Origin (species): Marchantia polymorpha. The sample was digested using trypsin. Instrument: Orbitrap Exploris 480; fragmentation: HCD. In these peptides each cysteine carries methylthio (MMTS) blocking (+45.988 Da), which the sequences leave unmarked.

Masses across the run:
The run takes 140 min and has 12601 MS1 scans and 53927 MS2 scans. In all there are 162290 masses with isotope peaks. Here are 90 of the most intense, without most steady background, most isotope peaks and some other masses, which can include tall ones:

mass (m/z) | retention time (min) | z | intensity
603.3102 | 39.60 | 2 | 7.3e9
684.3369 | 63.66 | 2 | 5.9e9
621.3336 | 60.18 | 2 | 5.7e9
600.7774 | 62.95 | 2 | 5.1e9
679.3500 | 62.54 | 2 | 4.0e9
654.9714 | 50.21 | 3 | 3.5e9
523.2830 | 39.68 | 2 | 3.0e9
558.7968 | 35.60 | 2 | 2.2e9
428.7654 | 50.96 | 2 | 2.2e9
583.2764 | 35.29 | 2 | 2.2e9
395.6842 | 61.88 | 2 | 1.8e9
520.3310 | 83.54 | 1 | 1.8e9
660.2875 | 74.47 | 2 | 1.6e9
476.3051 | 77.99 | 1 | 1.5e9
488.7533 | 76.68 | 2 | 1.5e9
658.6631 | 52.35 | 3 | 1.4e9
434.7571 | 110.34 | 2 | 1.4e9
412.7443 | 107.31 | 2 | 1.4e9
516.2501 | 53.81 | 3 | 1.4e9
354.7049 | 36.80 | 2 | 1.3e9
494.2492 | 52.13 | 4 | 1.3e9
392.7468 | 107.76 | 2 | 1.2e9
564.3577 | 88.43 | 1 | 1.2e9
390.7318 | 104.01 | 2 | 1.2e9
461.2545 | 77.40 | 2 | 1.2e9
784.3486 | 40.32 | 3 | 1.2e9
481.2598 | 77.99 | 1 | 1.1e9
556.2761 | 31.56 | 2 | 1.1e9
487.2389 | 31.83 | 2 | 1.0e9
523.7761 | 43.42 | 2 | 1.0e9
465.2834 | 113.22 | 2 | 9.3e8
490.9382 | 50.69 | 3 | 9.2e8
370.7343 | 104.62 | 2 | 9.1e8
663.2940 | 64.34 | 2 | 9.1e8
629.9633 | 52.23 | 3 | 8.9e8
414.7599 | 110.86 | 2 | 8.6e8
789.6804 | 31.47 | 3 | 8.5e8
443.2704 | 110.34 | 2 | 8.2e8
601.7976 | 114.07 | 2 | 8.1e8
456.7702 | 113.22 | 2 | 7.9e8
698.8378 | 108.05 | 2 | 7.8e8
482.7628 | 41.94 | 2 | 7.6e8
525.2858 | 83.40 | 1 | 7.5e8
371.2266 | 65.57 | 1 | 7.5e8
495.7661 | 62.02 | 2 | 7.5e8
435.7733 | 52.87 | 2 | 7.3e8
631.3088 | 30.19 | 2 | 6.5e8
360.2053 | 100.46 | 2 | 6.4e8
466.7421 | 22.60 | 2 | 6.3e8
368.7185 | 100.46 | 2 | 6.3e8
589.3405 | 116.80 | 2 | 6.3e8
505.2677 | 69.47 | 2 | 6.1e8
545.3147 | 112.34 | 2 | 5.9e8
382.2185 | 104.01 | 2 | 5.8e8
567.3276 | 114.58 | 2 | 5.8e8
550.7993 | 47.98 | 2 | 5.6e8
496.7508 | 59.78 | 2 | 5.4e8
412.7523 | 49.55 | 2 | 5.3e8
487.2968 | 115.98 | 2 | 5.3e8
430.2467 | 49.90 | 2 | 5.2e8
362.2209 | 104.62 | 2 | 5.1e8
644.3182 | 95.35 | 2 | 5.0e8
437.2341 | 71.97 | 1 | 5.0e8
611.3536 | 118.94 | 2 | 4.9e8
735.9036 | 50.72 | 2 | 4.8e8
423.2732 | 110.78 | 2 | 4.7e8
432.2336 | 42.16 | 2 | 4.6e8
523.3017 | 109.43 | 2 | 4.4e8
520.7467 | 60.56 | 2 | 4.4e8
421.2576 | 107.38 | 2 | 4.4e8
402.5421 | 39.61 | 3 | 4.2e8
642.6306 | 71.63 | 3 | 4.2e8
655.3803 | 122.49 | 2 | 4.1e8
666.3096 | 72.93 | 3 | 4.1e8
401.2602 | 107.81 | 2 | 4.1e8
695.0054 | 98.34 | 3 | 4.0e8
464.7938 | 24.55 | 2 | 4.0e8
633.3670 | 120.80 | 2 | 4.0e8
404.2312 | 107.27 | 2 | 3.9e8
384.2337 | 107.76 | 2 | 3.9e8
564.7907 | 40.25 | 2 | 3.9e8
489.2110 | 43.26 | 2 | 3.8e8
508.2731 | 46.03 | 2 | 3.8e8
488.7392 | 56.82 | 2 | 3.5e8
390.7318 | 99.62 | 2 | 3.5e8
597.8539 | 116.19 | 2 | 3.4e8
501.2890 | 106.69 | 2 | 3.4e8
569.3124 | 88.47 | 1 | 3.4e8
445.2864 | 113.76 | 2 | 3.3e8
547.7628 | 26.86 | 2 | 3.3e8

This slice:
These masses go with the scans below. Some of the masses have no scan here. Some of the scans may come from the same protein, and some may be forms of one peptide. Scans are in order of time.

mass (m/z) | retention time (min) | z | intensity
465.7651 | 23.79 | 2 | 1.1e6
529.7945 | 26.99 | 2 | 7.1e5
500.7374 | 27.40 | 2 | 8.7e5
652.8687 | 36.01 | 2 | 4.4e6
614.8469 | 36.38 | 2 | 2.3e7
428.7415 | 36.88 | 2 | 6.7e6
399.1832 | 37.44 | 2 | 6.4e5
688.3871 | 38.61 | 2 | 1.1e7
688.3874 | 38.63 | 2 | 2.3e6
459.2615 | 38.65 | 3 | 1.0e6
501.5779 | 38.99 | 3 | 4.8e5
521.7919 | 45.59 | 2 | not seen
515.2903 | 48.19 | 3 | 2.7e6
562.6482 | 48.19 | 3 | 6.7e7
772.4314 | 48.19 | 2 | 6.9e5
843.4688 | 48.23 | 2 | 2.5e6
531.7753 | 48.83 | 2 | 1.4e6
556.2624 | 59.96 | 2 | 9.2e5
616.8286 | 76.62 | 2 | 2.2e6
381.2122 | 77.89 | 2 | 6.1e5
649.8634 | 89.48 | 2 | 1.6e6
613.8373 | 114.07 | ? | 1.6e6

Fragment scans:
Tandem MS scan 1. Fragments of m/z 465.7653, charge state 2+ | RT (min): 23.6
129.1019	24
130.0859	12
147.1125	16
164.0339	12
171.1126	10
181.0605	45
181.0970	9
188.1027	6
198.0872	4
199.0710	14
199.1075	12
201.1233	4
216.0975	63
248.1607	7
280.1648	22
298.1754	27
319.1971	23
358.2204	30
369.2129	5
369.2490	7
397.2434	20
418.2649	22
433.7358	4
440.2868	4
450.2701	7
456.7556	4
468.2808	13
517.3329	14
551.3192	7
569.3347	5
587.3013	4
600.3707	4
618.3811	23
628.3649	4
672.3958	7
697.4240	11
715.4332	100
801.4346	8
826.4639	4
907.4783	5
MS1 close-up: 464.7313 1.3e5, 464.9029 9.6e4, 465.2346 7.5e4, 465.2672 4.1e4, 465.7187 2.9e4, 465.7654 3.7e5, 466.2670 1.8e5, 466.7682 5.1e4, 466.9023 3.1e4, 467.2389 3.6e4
ID: SQPTVVATK
Estimated probability: 99%
Peak assignments:
129.1019: y1-H2O+
130.0859: y1-NH3+
147.1125: y1+
171.1126: internal VA
181.0970: internal PT-H2O
188.1027: a2+
198.0872: b2-H2O+
199.0710: b2-NH3+
199.1075: internal PT
201.1233: y4-NH3++
216.0975: b2+
248.1607: y2+
280.1648: internal PTV-H2O
298.1754: internal PTV
319.1971: y3+
358.2204: y7++
397.2434: internal PTVV
418.2649: y4+
456.7556: p-H2O++
468.2808: internal PTVVA
517.3329: y5+
600.3707: y6-H2O+
618.3811: y6+
697.4240: y7-H2O+
715.4332: y7+
826.4639: y8-NH3+

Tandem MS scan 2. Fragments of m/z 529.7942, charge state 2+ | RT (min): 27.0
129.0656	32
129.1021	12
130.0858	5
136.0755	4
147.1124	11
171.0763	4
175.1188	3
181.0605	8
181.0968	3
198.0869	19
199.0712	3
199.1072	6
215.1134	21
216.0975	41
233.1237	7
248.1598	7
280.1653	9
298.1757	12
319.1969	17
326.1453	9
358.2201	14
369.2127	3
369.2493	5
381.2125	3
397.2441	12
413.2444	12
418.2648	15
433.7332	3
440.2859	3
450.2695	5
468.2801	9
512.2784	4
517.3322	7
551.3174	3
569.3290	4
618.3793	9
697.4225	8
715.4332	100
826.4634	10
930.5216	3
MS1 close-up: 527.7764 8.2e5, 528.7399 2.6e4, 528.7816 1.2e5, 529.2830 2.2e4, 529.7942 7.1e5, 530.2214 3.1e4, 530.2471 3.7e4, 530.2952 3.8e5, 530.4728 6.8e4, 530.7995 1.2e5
Relative to scan 1, the neutral mass is about 128.06 Da heavier. Recurring here: scan 1's y1+, y2+, y3+, y4+, y5+, y6+, y7+ and y7++.
ID: GASQPTVVATK
Estimated probability: 99%
Peak assignments:
129.0656: b2+
129.1021: y1-H2O+
130.0858: y1-NH3+
147.1124: y1+
181.0968: internal PT-H2O
198.0869: b3-H2O+
199.1072: internal PT
216.0975: b3+
248.1598: y2+
280.1653: internal PTV-H2O
298.1757: internal PTV
319.1969: y3+
326.1453: b4-H2O+
358.2201: y7++
397.2441: internal PTVV
413.2444: y8-H2O++
418.2648: y4+
468.2801: internal PTVVA
517.3322: y5+
569.3290: internal PTVVAT
618.3793: y6+
697.4225: y7-H2O+
715.4332: y7+
826.4634: y8-NH3+
930.5216: y9+

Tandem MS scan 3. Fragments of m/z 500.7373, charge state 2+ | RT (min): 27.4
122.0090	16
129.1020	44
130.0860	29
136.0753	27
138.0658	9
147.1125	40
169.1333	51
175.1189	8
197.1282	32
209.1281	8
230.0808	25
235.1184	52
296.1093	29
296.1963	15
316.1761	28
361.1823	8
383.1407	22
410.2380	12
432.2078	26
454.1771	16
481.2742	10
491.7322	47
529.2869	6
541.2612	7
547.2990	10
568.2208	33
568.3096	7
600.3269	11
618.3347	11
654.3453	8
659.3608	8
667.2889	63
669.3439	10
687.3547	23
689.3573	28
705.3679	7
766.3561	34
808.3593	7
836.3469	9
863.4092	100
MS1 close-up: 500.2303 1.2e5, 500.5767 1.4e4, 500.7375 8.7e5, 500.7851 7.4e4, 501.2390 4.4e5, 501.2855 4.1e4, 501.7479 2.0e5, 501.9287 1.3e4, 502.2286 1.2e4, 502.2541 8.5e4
ID: HPVVNASCK
Estimated probability: 99%
Peak assignments:
129.1020: y1-H2O+
130.0860: y1-NH3+
147.1125: y1+
169.1333: internal PV-CO
197.1282: internal PV
235.1184: b2+
296.1093: y2+
296.1963: internal PVV
316.1761: b3-H2O+
383.1407: y3+
410.2380: internal PVVN
432.2078: y8++
454.1771: y4+
481.2742: internal PVVNA
491.7322: p-H2O++
529.2869: b5-H2O+
547.2990: b5+
568.2208: y5+
568.3096: internal PVVNAS
600.3269: b6-H2O+
618.3347: b6+
667.2889: y6+
687.3547: b7-H2O+
705.3679: b7+
766.3561: y7+
836.3469: b8-H2O+
863.4092: y8+

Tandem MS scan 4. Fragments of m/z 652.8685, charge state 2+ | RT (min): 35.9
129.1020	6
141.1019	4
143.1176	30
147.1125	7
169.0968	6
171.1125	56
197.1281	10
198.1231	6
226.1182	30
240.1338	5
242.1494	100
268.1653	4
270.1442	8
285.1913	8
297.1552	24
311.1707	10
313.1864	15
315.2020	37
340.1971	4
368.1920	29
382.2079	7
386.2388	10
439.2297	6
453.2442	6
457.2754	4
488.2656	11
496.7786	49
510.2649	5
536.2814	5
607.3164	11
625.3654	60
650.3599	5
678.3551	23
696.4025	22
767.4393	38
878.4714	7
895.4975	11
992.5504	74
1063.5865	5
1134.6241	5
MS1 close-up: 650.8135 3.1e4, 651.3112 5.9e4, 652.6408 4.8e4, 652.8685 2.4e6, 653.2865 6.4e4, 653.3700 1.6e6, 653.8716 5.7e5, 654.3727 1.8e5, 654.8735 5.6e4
ID: AVAAPQAAPAAAPAK
Estimated probability: 99%
Peak assignments:
129.1020: y1-H2O+
141.1019: internal AP-CO
143.1176: a2+
147.1125: y1+
169.0968: internal AP
171.1125: b2+
198.1231: internal PQ-CO
226.1182: internal PQ
240.1338: internal AAP
242.1494: b3+
285.1913: a4+
297.1552: internal APQ
311.1707: internal AAPA
313.1864: b4+
315.2020: y3+
368.1920: internal AAPQ
386.2388: y4+
457.2754: y5+
488.2656: y11-NH3++
496.7786: y11++
536.2814: internal PQAAPA
625.3654: y7+
696.4025: y8+
767.4393: y9+
878.4714: y10-NH3+
895.4975: y10+
992.5504: y11+
1063.5865: y12+
1134.6241: y13+

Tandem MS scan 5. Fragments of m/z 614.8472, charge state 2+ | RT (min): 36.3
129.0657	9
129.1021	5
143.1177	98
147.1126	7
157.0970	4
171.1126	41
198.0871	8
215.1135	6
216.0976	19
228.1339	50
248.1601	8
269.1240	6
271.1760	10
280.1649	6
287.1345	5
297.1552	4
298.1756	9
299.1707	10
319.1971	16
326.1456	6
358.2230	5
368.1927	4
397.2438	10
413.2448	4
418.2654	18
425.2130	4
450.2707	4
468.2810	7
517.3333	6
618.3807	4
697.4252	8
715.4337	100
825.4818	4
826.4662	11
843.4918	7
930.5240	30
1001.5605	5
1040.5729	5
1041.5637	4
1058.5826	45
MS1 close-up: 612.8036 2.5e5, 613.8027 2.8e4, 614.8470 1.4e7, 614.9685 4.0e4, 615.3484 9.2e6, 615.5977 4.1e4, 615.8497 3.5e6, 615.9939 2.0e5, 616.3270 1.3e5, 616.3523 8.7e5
Against scan 2, this peptide measures about 170.11 Da heavier. Recurring here: scan 2's y2+, y3+, y4+, y5+, y6+, y7+, y7++ and y9+. Shifted by that mass: scan 2's b2+ to 299.1707 (b4+ here).
ID: AVGASQPTVVATK
Estimated probability: 99%
Peak assignments:
129.0657: internal GA
129.1021: y1-H2O+
143.1177: a2+
147.1126: y1+
157.0970: internal VG
171.1126: b2+
198.0871: internal SQ-H2O
216.0976: internal SQ
228.1339: b3+
248.1601: y2+
269.1240: internal ASQ-H2O
271.1760: a4+
280.1649: internal PTV-H2O
287.1345: internal ASQ
298.1756: internal PTV
299.1707: b4+
319.1971: y3+
358.2230: y7++
368.1927: b5-H2O+
397.2438: internal PTVV
413.2448: y8-H2O++
418.2654: y4+
468.2810: internal PTVVA
517.3333: y5+
618.3807: y6+
697.4252: y7-H2O+
715.4337: y7+
825.4818: y8-H2O+
826.4662: y8-NH3+
843.4918: y8+
930.5240: y9+
1001.5605: y10+
1040.5729: y11-H2O+
1041.5637: y11-NH3+
1058.5826: y11+

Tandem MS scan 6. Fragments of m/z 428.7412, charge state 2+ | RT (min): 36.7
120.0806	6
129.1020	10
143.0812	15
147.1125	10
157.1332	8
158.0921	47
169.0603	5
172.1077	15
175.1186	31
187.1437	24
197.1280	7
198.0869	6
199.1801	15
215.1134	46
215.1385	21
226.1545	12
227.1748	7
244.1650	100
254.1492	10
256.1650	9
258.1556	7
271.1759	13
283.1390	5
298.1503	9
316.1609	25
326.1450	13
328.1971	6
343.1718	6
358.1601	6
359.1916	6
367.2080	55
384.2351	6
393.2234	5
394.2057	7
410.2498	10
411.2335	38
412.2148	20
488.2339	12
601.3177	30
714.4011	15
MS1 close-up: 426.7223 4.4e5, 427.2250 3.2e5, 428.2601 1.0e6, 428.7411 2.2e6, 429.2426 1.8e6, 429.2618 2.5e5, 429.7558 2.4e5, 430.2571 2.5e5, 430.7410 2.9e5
ID: AAIIEDPK
Estimated probability: 99%
Peak assignments:
129.1020: y1-H2O+
143.0812: b2+
147.1125: y1+
226.1545: y2-H2O+
244.1650: y2+
256.1650: b3+
358.1601: internal IED
359.1916: y3+
393.2234: y7++
488.2339: y4+
601.3177: y5+
714.4011: y6+

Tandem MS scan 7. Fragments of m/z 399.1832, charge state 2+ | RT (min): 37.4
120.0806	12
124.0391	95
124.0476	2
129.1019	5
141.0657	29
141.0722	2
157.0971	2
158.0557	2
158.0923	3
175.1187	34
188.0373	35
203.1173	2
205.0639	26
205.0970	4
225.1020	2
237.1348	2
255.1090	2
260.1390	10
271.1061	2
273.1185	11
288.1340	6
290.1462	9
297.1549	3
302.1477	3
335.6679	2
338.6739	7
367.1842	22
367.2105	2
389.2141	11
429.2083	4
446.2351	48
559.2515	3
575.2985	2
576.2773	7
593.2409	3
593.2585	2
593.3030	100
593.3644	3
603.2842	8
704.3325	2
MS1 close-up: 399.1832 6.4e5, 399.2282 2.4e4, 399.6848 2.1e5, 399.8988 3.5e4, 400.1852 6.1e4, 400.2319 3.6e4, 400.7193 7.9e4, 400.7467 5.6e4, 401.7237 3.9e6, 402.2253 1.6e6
ID: GM(+15.99)FGVDR
Estimated probability: 99%
Peak assignments:
120.0806: imm. F
129.1019: internal GV-CO
141.0657: b2-CH4SO+
157.0971: internal GV
158.0923: y1-NH3+
175.1187: y1+
205.0639: b2+
205.0970: internal FG
273.1185: y2-NH3+
288.1340: b3-CH4SO+
290.1462: y2+
297.1549: y5++
367.1842: p-CH4SO++
389.2141: y3+
429.2083: y4-NH3+
446.2351: y4+
559.2515: b6-CH4SO+
575.2985: y5-H2O+
576.2773: y5-NH3+
593.3030: y5+

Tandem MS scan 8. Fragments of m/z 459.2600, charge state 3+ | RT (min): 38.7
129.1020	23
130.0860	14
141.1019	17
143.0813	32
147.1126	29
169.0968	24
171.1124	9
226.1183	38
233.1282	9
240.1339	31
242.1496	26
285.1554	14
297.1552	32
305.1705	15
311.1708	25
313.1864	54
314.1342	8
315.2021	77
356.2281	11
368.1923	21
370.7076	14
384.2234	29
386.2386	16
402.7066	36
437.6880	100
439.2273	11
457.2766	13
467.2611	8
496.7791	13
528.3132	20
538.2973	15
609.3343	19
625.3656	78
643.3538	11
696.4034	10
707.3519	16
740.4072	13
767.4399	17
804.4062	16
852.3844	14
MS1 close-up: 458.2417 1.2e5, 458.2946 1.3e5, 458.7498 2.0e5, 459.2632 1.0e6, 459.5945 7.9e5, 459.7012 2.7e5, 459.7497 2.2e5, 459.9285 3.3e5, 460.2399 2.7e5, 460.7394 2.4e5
Relative to scan 4, the neutral mass is about 71.04 Da heavier. The peaks in common include scan 4's y1+, y3+, y4+, y5+, y7+, y8+, y9+ and y11++. Moved by the same mass: scan 4's b2+ to 242.1496 (b3+ here), b3+ to 313.1864 (b4+ here), b4+ to 384.2234 (b5+ here).
ID: AAVAAPQAAPAAAPAK
Estimated probability: 99%
Peak assignments:
129.1020: y1-H2O+
130.0860: y1-NH3+
141.1019: internal AP-CO
143.0813: b2+
147.1126: y1+
169.0968: internal AP
171.1124: internal AV
226.1183: internal PQ
240.1339: internal AAP
242.1496: b3+
297.1552: internal APQ
311.1708: internal AAPA
313.1864: b4+
315.2021: y3+
356.2281: a5+
368.1923: internal AAPQ
384.2234: b5+
386.2386: y4+
457.2766: y5+
496.7791: y11++
528.3132: y6+
609.3343: b7+
625.3656: y7+
696.4034: y8+
767.4399: y9+

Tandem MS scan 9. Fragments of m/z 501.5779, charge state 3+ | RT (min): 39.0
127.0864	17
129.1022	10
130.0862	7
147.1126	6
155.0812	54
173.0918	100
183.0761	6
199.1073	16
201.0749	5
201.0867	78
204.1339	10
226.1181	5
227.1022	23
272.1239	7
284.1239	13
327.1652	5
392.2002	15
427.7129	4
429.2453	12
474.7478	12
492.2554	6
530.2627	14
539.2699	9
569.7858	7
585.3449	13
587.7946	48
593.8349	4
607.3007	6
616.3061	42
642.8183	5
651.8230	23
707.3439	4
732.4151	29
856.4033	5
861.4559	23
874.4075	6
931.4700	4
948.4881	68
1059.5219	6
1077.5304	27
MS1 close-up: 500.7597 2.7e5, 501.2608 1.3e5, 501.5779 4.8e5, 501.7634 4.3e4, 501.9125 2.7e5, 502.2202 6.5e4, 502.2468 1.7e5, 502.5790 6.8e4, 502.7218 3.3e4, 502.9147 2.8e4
ID: AEAGPESEFRPQGK
Estimated probability: 99%
Peak assignments:
127.0864: internal GP-CO
129.1022: y1-H2O+
130.0862: y1-NH3+
147.1126: y1+
155.0812: internal GP
173.0918: a2+
183.0761: b2-H2O+
199.1073: internal PE-CO
201.0867: b2+
204.1339: y2+
226.1181: internal PQ
227.1022: internal PE
272.1239: b3+
284.1239: internal GPE
429.2453: y4+
474.7478: y8++
530.2627: y9-H2O++
539.2699: y9++
585.3449: y5+
587.7946: y10++
607.3007: y11-H2O++
616.3061: y11++
642.8183: y12-H2O++
651.8230: y12++
707.3439: y13-H2O++
732.4151: y6+
861.4559: y7+
931.4700: y8-NH3+
948.4881: y8+
1059.5219: y9-H2O+
1077.5304: y9+

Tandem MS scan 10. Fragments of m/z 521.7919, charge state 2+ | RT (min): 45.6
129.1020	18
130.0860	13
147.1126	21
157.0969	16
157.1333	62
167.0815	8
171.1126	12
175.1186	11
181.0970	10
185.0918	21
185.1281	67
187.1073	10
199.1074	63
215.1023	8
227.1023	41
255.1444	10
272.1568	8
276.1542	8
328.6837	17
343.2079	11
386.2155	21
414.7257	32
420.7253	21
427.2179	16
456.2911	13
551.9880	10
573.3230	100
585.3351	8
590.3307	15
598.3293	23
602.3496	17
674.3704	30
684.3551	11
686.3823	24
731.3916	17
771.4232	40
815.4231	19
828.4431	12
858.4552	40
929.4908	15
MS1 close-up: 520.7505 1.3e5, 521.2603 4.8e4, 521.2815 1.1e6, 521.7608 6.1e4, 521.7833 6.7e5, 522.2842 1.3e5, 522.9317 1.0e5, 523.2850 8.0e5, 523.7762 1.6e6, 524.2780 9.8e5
ID: LASPTPSLEK
Estimated probability: 99%
Peak assignments:
129.1020: y1-H2O+
130.0860: y1-NH3+
147.1126: y1+
157.0969: internal SP-CO
157.1333: a2+
167.0815: internal SP-H2O
171.1126: internal PT-CO
181.0970: internal PT-H2O
185.0918: internal SP
185.1281: b2+
199.1074: internal PT
272.1568: b3+
276.1542: y2+
328.6837: y6-H2O++
386.2155: y7++
420.7253: y8-H2O++
427.2179: internal PSLE
573.3230: y5+
674.3704: y6+
771.4232: y7+
858.4552: y8+
929.4908: y9+

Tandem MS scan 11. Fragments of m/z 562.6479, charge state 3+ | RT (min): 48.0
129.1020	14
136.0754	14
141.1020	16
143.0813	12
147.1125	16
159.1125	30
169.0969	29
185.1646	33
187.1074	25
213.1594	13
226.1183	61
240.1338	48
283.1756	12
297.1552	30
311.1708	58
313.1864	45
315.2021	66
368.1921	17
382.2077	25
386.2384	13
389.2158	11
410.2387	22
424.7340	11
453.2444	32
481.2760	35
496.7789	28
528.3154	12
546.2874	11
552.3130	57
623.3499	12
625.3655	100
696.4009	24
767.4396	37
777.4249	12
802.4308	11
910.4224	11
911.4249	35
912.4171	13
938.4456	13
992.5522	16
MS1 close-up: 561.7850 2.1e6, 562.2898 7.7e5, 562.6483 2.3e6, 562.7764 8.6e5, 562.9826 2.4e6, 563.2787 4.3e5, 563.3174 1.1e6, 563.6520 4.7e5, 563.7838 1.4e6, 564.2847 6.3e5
Relative to scan 8, this peptide measures about 310.16 Da heavier. The peaks in common include that scan's y1+, y3+, y4+, y6+, y7+, y8+, y9+ and y11++. Shifted by that mass: scan 8's b3+ to 552.3130 (b7+ here), b4+ to 623.3499 (b8+ here).
ID: AAPAAAVAAPQAAPAAAPAK
Estimated probability: 99%
Peak assignments:
129.1020: y1-H2O+
141.1020: internal AP-CO
143.0813: b2+
147.1125: y1+
169.0969: internal AP
226.1183: internal PQ
240.1338: b3+
283.1756: a4+
297.1552: internal APQ
311.1708: b4+
313.1864: y7++
315.2021: y3+
368.1921: internal AAPQ
382.2077: b5+
386.2384: y4+
410.2387: internal PAAAV
453.2444: b6+
481.2760: internal PAAAVA
496.7789: y11++
528.3154: y6+
552.3130: b7+
623.3499: b8+
625.3655: y7+
696.4009: y8+
767.4396: y9+
992.5522: y11+

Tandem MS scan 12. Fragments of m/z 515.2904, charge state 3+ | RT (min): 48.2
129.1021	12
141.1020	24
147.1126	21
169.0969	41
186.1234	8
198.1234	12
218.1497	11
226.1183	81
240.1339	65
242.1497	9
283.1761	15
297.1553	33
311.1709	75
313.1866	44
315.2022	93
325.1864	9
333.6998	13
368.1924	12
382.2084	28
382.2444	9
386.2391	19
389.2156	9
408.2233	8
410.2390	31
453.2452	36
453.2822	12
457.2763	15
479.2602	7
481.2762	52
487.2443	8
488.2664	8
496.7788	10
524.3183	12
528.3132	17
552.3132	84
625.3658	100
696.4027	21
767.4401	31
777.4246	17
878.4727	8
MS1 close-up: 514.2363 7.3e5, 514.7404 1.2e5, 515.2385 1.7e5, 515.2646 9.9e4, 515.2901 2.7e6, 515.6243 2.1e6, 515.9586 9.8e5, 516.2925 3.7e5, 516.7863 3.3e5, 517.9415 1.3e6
Compared with scan 11, the neutral mass is about 142.07 Da lighter. The two peak together, so the shorter may have broken off the longer in the ion source. Shared peaks include that scan's y3+, y4+, y6+, y7+, y7++, y8+, y9+ and y11++. Moved by the same mass: that scan's b4+ to 169.0969 (b2+ here), b5+ to 240.1339 (b3+ here), b6+ to 311.1709 (b4+ here), b7+ to 410.2390 (b5+ here), b8+ to 481.2762 (b6+ here).
ID: PAAAVAAPQAAPAAAPAK
Estimated probability: 99%
Peak assignments:
129.1021: y1-H2O+
141.1020: a2+
147.1126: y1+
169.0969: b2+
198.1234: internal PQ-CO
218.1497: y2+
226.1183: internal PQ
240.1339: b3+
242.1497: internal AAV
283.1761: a4+
297.1553: internal APQ
311.1709: b4+
313.1866: y7++
315.2022: y3+
368.1924: internal AAPQ
382.2444: a5+
386.2391: y4+
408.2233: internal PAAAP
410.2390: b5+
453.2822: a6+
457.2763: y5+
479.2602: internal PAAAPA
481.2762: b6+
488.2664: y11-NH3++
496.7788: y11++
524.3183: a7+
528.3132: y6+
552.3132: b7+
625.3658: y7+
696.4027: y8+
767.4401: y9+
777.4246: b9+
878.4727: y10-NH3+

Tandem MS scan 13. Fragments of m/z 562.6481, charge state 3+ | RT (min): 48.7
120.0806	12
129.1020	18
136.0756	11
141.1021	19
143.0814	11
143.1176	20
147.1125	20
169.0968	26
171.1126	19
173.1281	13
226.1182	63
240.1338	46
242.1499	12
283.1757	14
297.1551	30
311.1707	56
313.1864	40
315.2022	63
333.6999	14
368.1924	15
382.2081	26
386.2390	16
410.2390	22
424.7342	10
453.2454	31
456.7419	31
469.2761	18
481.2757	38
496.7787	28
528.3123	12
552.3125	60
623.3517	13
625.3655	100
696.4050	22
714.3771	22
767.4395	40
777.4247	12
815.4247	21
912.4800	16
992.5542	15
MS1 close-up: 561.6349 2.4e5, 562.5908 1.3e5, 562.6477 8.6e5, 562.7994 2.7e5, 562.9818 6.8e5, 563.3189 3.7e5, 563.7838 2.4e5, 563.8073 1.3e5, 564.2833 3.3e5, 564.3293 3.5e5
Same precursor as scan 11. Shared peaks include that scan's y4+, y6+, y7+, y7++, y8+, y9+, y11+ and y11++.
ID: AAPAAAVAAPQAAPAAAPAK
Estimated probability: 99%
Peak assignments:
129.1020: y1-H2O+
141.1021: internal AP-CO
143.0814: b2+
143.1176: internal AV-CO
147.1125: y1+
169.0968: internal AP
171.1126: internal AV
226.1182: internal PQ
240.1338: b3+
242.1499: internal AAV
283.1757: a4+
297.1551: internal APQ
311.1707: b4+
313.1864: y7++
315.2022: y3+
368.1924: internal AAPQ
382.2081: b5+
386.2390: y4+
410.2390: internal PAAAV
453.2454: b6+
481.2757: internal PAAAVA
496.7787: y11++
528.3123: y6+
552.3125: b7+
623.3517: b8+
625.3655: y7+
696.4050: y8+
767.4395: y9+
992.5542: y11+

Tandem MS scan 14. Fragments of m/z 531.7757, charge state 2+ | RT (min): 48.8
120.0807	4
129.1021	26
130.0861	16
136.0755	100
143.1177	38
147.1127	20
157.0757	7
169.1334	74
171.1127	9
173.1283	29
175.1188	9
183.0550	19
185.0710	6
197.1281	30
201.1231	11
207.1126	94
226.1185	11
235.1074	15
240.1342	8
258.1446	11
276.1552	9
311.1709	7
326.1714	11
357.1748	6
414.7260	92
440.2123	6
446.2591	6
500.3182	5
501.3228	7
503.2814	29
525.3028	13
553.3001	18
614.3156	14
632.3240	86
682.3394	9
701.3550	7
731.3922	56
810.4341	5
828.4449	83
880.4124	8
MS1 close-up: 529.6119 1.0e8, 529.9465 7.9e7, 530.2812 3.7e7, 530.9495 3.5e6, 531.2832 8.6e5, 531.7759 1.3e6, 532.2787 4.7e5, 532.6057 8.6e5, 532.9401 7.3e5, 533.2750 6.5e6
ID: AYPVEGGLEK
Estimated probability: 99%
Peak assignments:
129.1021: y1-H2O+
130.0861: y1-NH3+
136.0755: imm. Y
143.1177: internal GL-CO
147.1127: y1+
169.1334: internal PV-CO
171.1127: internal GL
197.1281: internal PV
207.1126: a2+
235.1074: b2+
258.1446: y2-H2O+
276.1552: y2+
326.1714: internal PVE
357.1748: internal EGGL
414.7260: y8++
440.2123: internal PVEGG
446.2591: y4+
503.2814: y5+
553.3001: internal PVEGGL
614.3156: y6-H2O+
632.3240: y6+
731.3922: y7+
810.4341: y8-H2O+
828.4449: y8+

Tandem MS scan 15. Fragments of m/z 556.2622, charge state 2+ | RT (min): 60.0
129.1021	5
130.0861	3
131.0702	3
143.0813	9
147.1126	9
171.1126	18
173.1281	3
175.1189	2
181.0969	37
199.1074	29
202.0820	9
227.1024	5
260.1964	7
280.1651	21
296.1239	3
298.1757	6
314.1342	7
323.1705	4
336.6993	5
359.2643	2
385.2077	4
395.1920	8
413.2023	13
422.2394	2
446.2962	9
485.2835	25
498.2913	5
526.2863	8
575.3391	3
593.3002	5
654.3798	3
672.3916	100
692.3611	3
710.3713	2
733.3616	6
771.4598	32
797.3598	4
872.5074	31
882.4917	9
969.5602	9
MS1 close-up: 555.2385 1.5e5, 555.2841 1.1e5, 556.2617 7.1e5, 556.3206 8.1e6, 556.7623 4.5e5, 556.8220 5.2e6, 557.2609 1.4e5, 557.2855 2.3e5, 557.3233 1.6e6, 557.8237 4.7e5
ID: SNLGM(+15.99)FGVDR
Estimated probability: 55%
Could also be: something else (45%)
Peak assignments:
175.1189: y1+
202.0820: b2+
593.3002: y5+
733.3616: y7-CH4SO+
797.3598: y7+

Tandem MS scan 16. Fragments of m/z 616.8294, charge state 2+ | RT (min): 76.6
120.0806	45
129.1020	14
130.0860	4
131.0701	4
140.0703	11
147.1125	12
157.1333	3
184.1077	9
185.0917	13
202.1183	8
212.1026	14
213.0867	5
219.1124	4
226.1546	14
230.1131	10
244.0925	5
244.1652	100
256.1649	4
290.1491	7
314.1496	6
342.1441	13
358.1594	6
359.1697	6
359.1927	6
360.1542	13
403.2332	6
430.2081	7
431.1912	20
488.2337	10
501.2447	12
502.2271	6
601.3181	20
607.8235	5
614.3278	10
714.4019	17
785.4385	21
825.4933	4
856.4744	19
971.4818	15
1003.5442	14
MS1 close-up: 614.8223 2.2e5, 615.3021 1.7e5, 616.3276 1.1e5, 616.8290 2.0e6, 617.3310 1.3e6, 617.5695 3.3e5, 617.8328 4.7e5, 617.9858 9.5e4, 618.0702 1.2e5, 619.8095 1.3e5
Relative to scan 6, this peptide measures about 376.18 Da heavier. Recurring here: that scan's y1+, y2+, y3+, y4+, y5+ and y6+.
ID: QTFAAIIEDPK
Estimated probability: 99%
Peak assignments:
120.0806: imm. F
129.1020: y1-H2O+
130.0860: y1-NH3+
147.1125: y1+
202.1183: a2+
212.1026: b2-H2O+
213.0867: b2-NH3+
219.1124: internal FA
226.1546: y2-H2O+
230.1131: b2+
244.1652: y2+
256.1649: internal AAI
290.1491: internal FAA
358.1594: internal IED
359.1697: b3-H2O+
359.1927: y3+
360.1542: b3-NH3+
403.2332: internal FAAI
430.2081: b4-H2O+
431.1912: b4-NH3+
488.2337: y4+
501.2447: b5-H2O+
502.2271: b5-NH3+
601.3181: y5+
607.8235: p-H2O++
614.3278: b6-H2O+
714.4019: y6+
785.4385: y7+
856.4744: y8+
971.4818: b9-H2O+
1003.5442: y9+

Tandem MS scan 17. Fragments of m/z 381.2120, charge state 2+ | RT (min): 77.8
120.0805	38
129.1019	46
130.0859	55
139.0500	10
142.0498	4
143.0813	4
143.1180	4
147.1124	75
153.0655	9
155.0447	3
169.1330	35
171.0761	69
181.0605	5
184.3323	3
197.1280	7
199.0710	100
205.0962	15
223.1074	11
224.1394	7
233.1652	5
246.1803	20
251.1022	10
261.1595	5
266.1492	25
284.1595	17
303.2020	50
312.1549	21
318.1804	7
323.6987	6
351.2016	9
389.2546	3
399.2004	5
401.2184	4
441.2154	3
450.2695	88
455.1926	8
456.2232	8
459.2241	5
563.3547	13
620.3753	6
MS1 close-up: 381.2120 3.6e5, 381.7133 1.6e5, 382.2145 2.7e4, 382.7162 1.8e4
ID: (+26.02)-DGLFGVK
Estimated probability: 85%
Could also be: something else (15%)
Peak assignments:
120.0805: imm. F
129.1019: y1-H2O+
130.0859: y1-NH3+
142.0498: b1+
147.1124: y1+
171.0761: a2+
181.0605: b2-H2O+
199.0710: b2+
205.0962: internal FG
233.1652: internal LF-CO
246.1803: y2+
261.1595: internal LF
284.1595: a3+
303.2020: y3+
312.1549: b3+
318.1804: internal GLF
441.2154: b4-H2O+
450.2695: y4+
459.2241: b4+
563.3547: y5+
620.3753: y6+

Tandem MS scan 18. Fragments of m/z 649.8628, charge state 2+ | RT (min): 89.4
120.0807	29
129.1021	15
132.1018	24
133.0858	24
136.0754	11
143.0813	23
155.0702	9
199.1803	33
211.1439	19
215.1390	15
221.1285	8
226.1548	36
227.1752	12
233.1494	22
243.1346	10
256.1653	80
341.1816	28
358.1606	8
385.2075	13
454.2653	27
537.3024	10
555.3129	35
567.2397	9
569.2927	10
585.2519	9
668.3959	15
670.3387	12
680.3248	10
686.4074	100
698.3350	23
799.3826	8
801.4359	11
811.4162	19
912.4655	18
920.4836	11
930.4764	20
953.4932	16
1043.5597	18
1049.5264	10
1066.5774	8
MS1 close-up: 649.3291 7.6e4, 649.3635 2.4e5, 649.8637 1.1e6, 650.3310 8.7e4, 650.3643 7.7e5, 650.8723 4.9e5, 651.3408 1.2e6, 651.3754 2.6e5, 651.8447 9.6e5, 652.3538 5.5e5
Compared with scan 6, the neutral mass is about 442.24 Da heavier. Recurring here: scan 6's b2+ and b3+. Shifted by that mass: scan 6's y2+ to 686.4074 (y6+ here), y3+ to 801.4359 (y7+ here), y4+ to 930.4764 (y8+ here), y5+ to 1043.5597 (y9+ here).
ID: AAIIEDPKDLTL
Estimated probability: 99%
Peak assignments:
132.1018: y1+
143.0813: b2+
199.1803: internal II-CO
215.1390: y2-H2O+
226.1548: internal PK
227.1752: internal II
233.1494: y2+
243.1346: internal IE
256.1653: b3+
341.1816: internal DPK
358.1606: internal IED
454.2653: internal PKDL
555.3129: internal PKDLT
668.3959: y6-H2O+
686.4074: y6+
801.4359: y7+
912.4655: y8-H2O+
930.4764: y8+
953.4932: b9+
1043.5597: y9+
1066.5774: b10+

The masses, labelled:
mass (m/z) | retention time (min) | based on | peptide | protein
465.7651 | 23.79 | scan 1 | SQPTVVATK | Dihydrolipoamide acetyltransferase component of pyruvate dehydrogenase complex (A0A176WGC8)
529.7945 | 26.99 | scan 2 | GASQPTVVATK | Dihydrolipoamide acetyltransferase component of pyruvate dehydrogenase complex (A0A176WGC8)
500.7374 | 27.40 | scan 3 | HPVVNASCK | Dihydrolipoamide acetyltransferase component of pyruvate dehydrogenase complex (A0A176WGC8)
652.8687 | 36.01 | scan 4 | AVAAPQAAPAAAPAK | Dihydrolipoamide acetyltransferase component of pyruvate dehydrogenase complex (A0A176WGC8)
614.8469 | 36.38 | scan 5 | AVGASQPTVVATK | Dihydrolipoamide acetyltransferase component of pyruvate dehydrogenase complex (A0A176WGC8)
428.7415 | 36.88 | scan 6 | AAIIEDPK | Dihydrolipoamide acetyltransferase component of pyruvate dehydrogenase complex (A0A176WGC8)
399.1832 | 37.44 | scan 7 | GM(+15.99)FGVDR | Dihydrolipoamide acetyltransferase component of pyruvate dehydrogenase complex (A0A176WGC8)
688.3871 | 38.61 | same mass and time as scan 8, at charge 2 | AAVAAPQAAPAAAPAK | Dihydrolipoamide acetyltransferase component of pyruvate dehydrogenase complex (A0A176WGC8)
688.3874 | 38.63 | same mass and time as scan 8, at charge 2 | AAVAAPQAAPAAAPAK | Dihydrolipoamide acetyltransferase component of pyruvate dehydrogenase complex (A0A176WGC8)
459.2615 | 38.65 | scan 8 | AAVAAPQAAPAAAPAK | Dihydrolipoamide acetyltransferase component of pyruvate dehydrogenase complex (A0A176WGC8)
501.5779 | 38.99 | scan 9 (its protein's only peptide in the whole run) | AEAGPESEFRPQGK | Uncharacterized protein (A0A176W5P0) (rests on one peptide)
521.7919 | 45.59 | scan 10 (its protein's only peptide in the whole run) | LASPTPSLEK | Phytoene dehydrogenase (A0A176W9U0) (rests on one peptide)
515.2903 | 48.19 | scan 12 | PAAAVAAPQAAPAAAPAK | Dihydrolipoamide acetyltransferase component of pyruvate dehydrogenase complex (A0A176WGC8)
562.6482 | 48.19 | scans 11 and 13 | AAPAAAVAAPQAAPAAAPAK | Dihydrolipoamide acetyltransferase component of pyruvate dehydrogenase complex (A0A176WGC8)
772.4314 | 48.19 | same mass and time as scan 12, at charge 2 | PAAAVAAPQAAPAAAPAK | Dihydrolipoamide acetyltransferase component of pyruvate dehydrogenase complex (A0A176WGC8)
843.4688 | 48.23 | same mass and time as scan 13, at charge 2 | AAPAAAVAAPQAAPAAAPAK | Dihydrolipoamide acetyltransferase component of pyruvate dehydrogenase complex (A0A176WGC8)
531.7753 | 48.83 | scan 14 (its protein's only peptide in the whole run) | AYPVEGGLEK | AB hydrolase-1 domain-containing protein (A0A176VK77) (rests on one peptide)
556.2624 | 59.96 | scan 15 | SNLGM(+15.99)FGVDR (uncertain) | Dihydrolipoamide acetyltransferase component of pyruvate dehydrogenase complex (A0A176WGC8), if the peptide is right
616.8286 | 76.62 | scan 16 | QTFAAIIEDPK | Dihydrolipoamide acetyltransferase component of pyruvate dehydrogenase complex (A0A176WGC8)
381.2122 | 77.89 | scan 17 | (+26.02)-DGLFGVK | Dihydrolipoamide acetyltransferase component of pyruvate dehydrogenase complex (A0A176WGC8)
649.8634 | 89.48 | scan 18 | AAIIEDPKDLTL | Dihydrolipoamide acetyltransferase component of pyruvate dehydrogenase complex (A0A176WGC8)
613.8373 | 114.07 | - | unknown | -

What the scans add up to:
- Scans 1, 2, 3, 4, 5, 6, 7, 8, 11, 12, 13, 16, 17 and 18: 13 peptides of Dihydrolipoamide acetyltransferase component of pyruvate dehydrogenase complex (AXG93_2190s1000, A0A176WGC8). These scans cover residues 260-279, 358-366, 437-443, 457-476 and 500-514 of its 514 residues. Scan 15 may belong here too.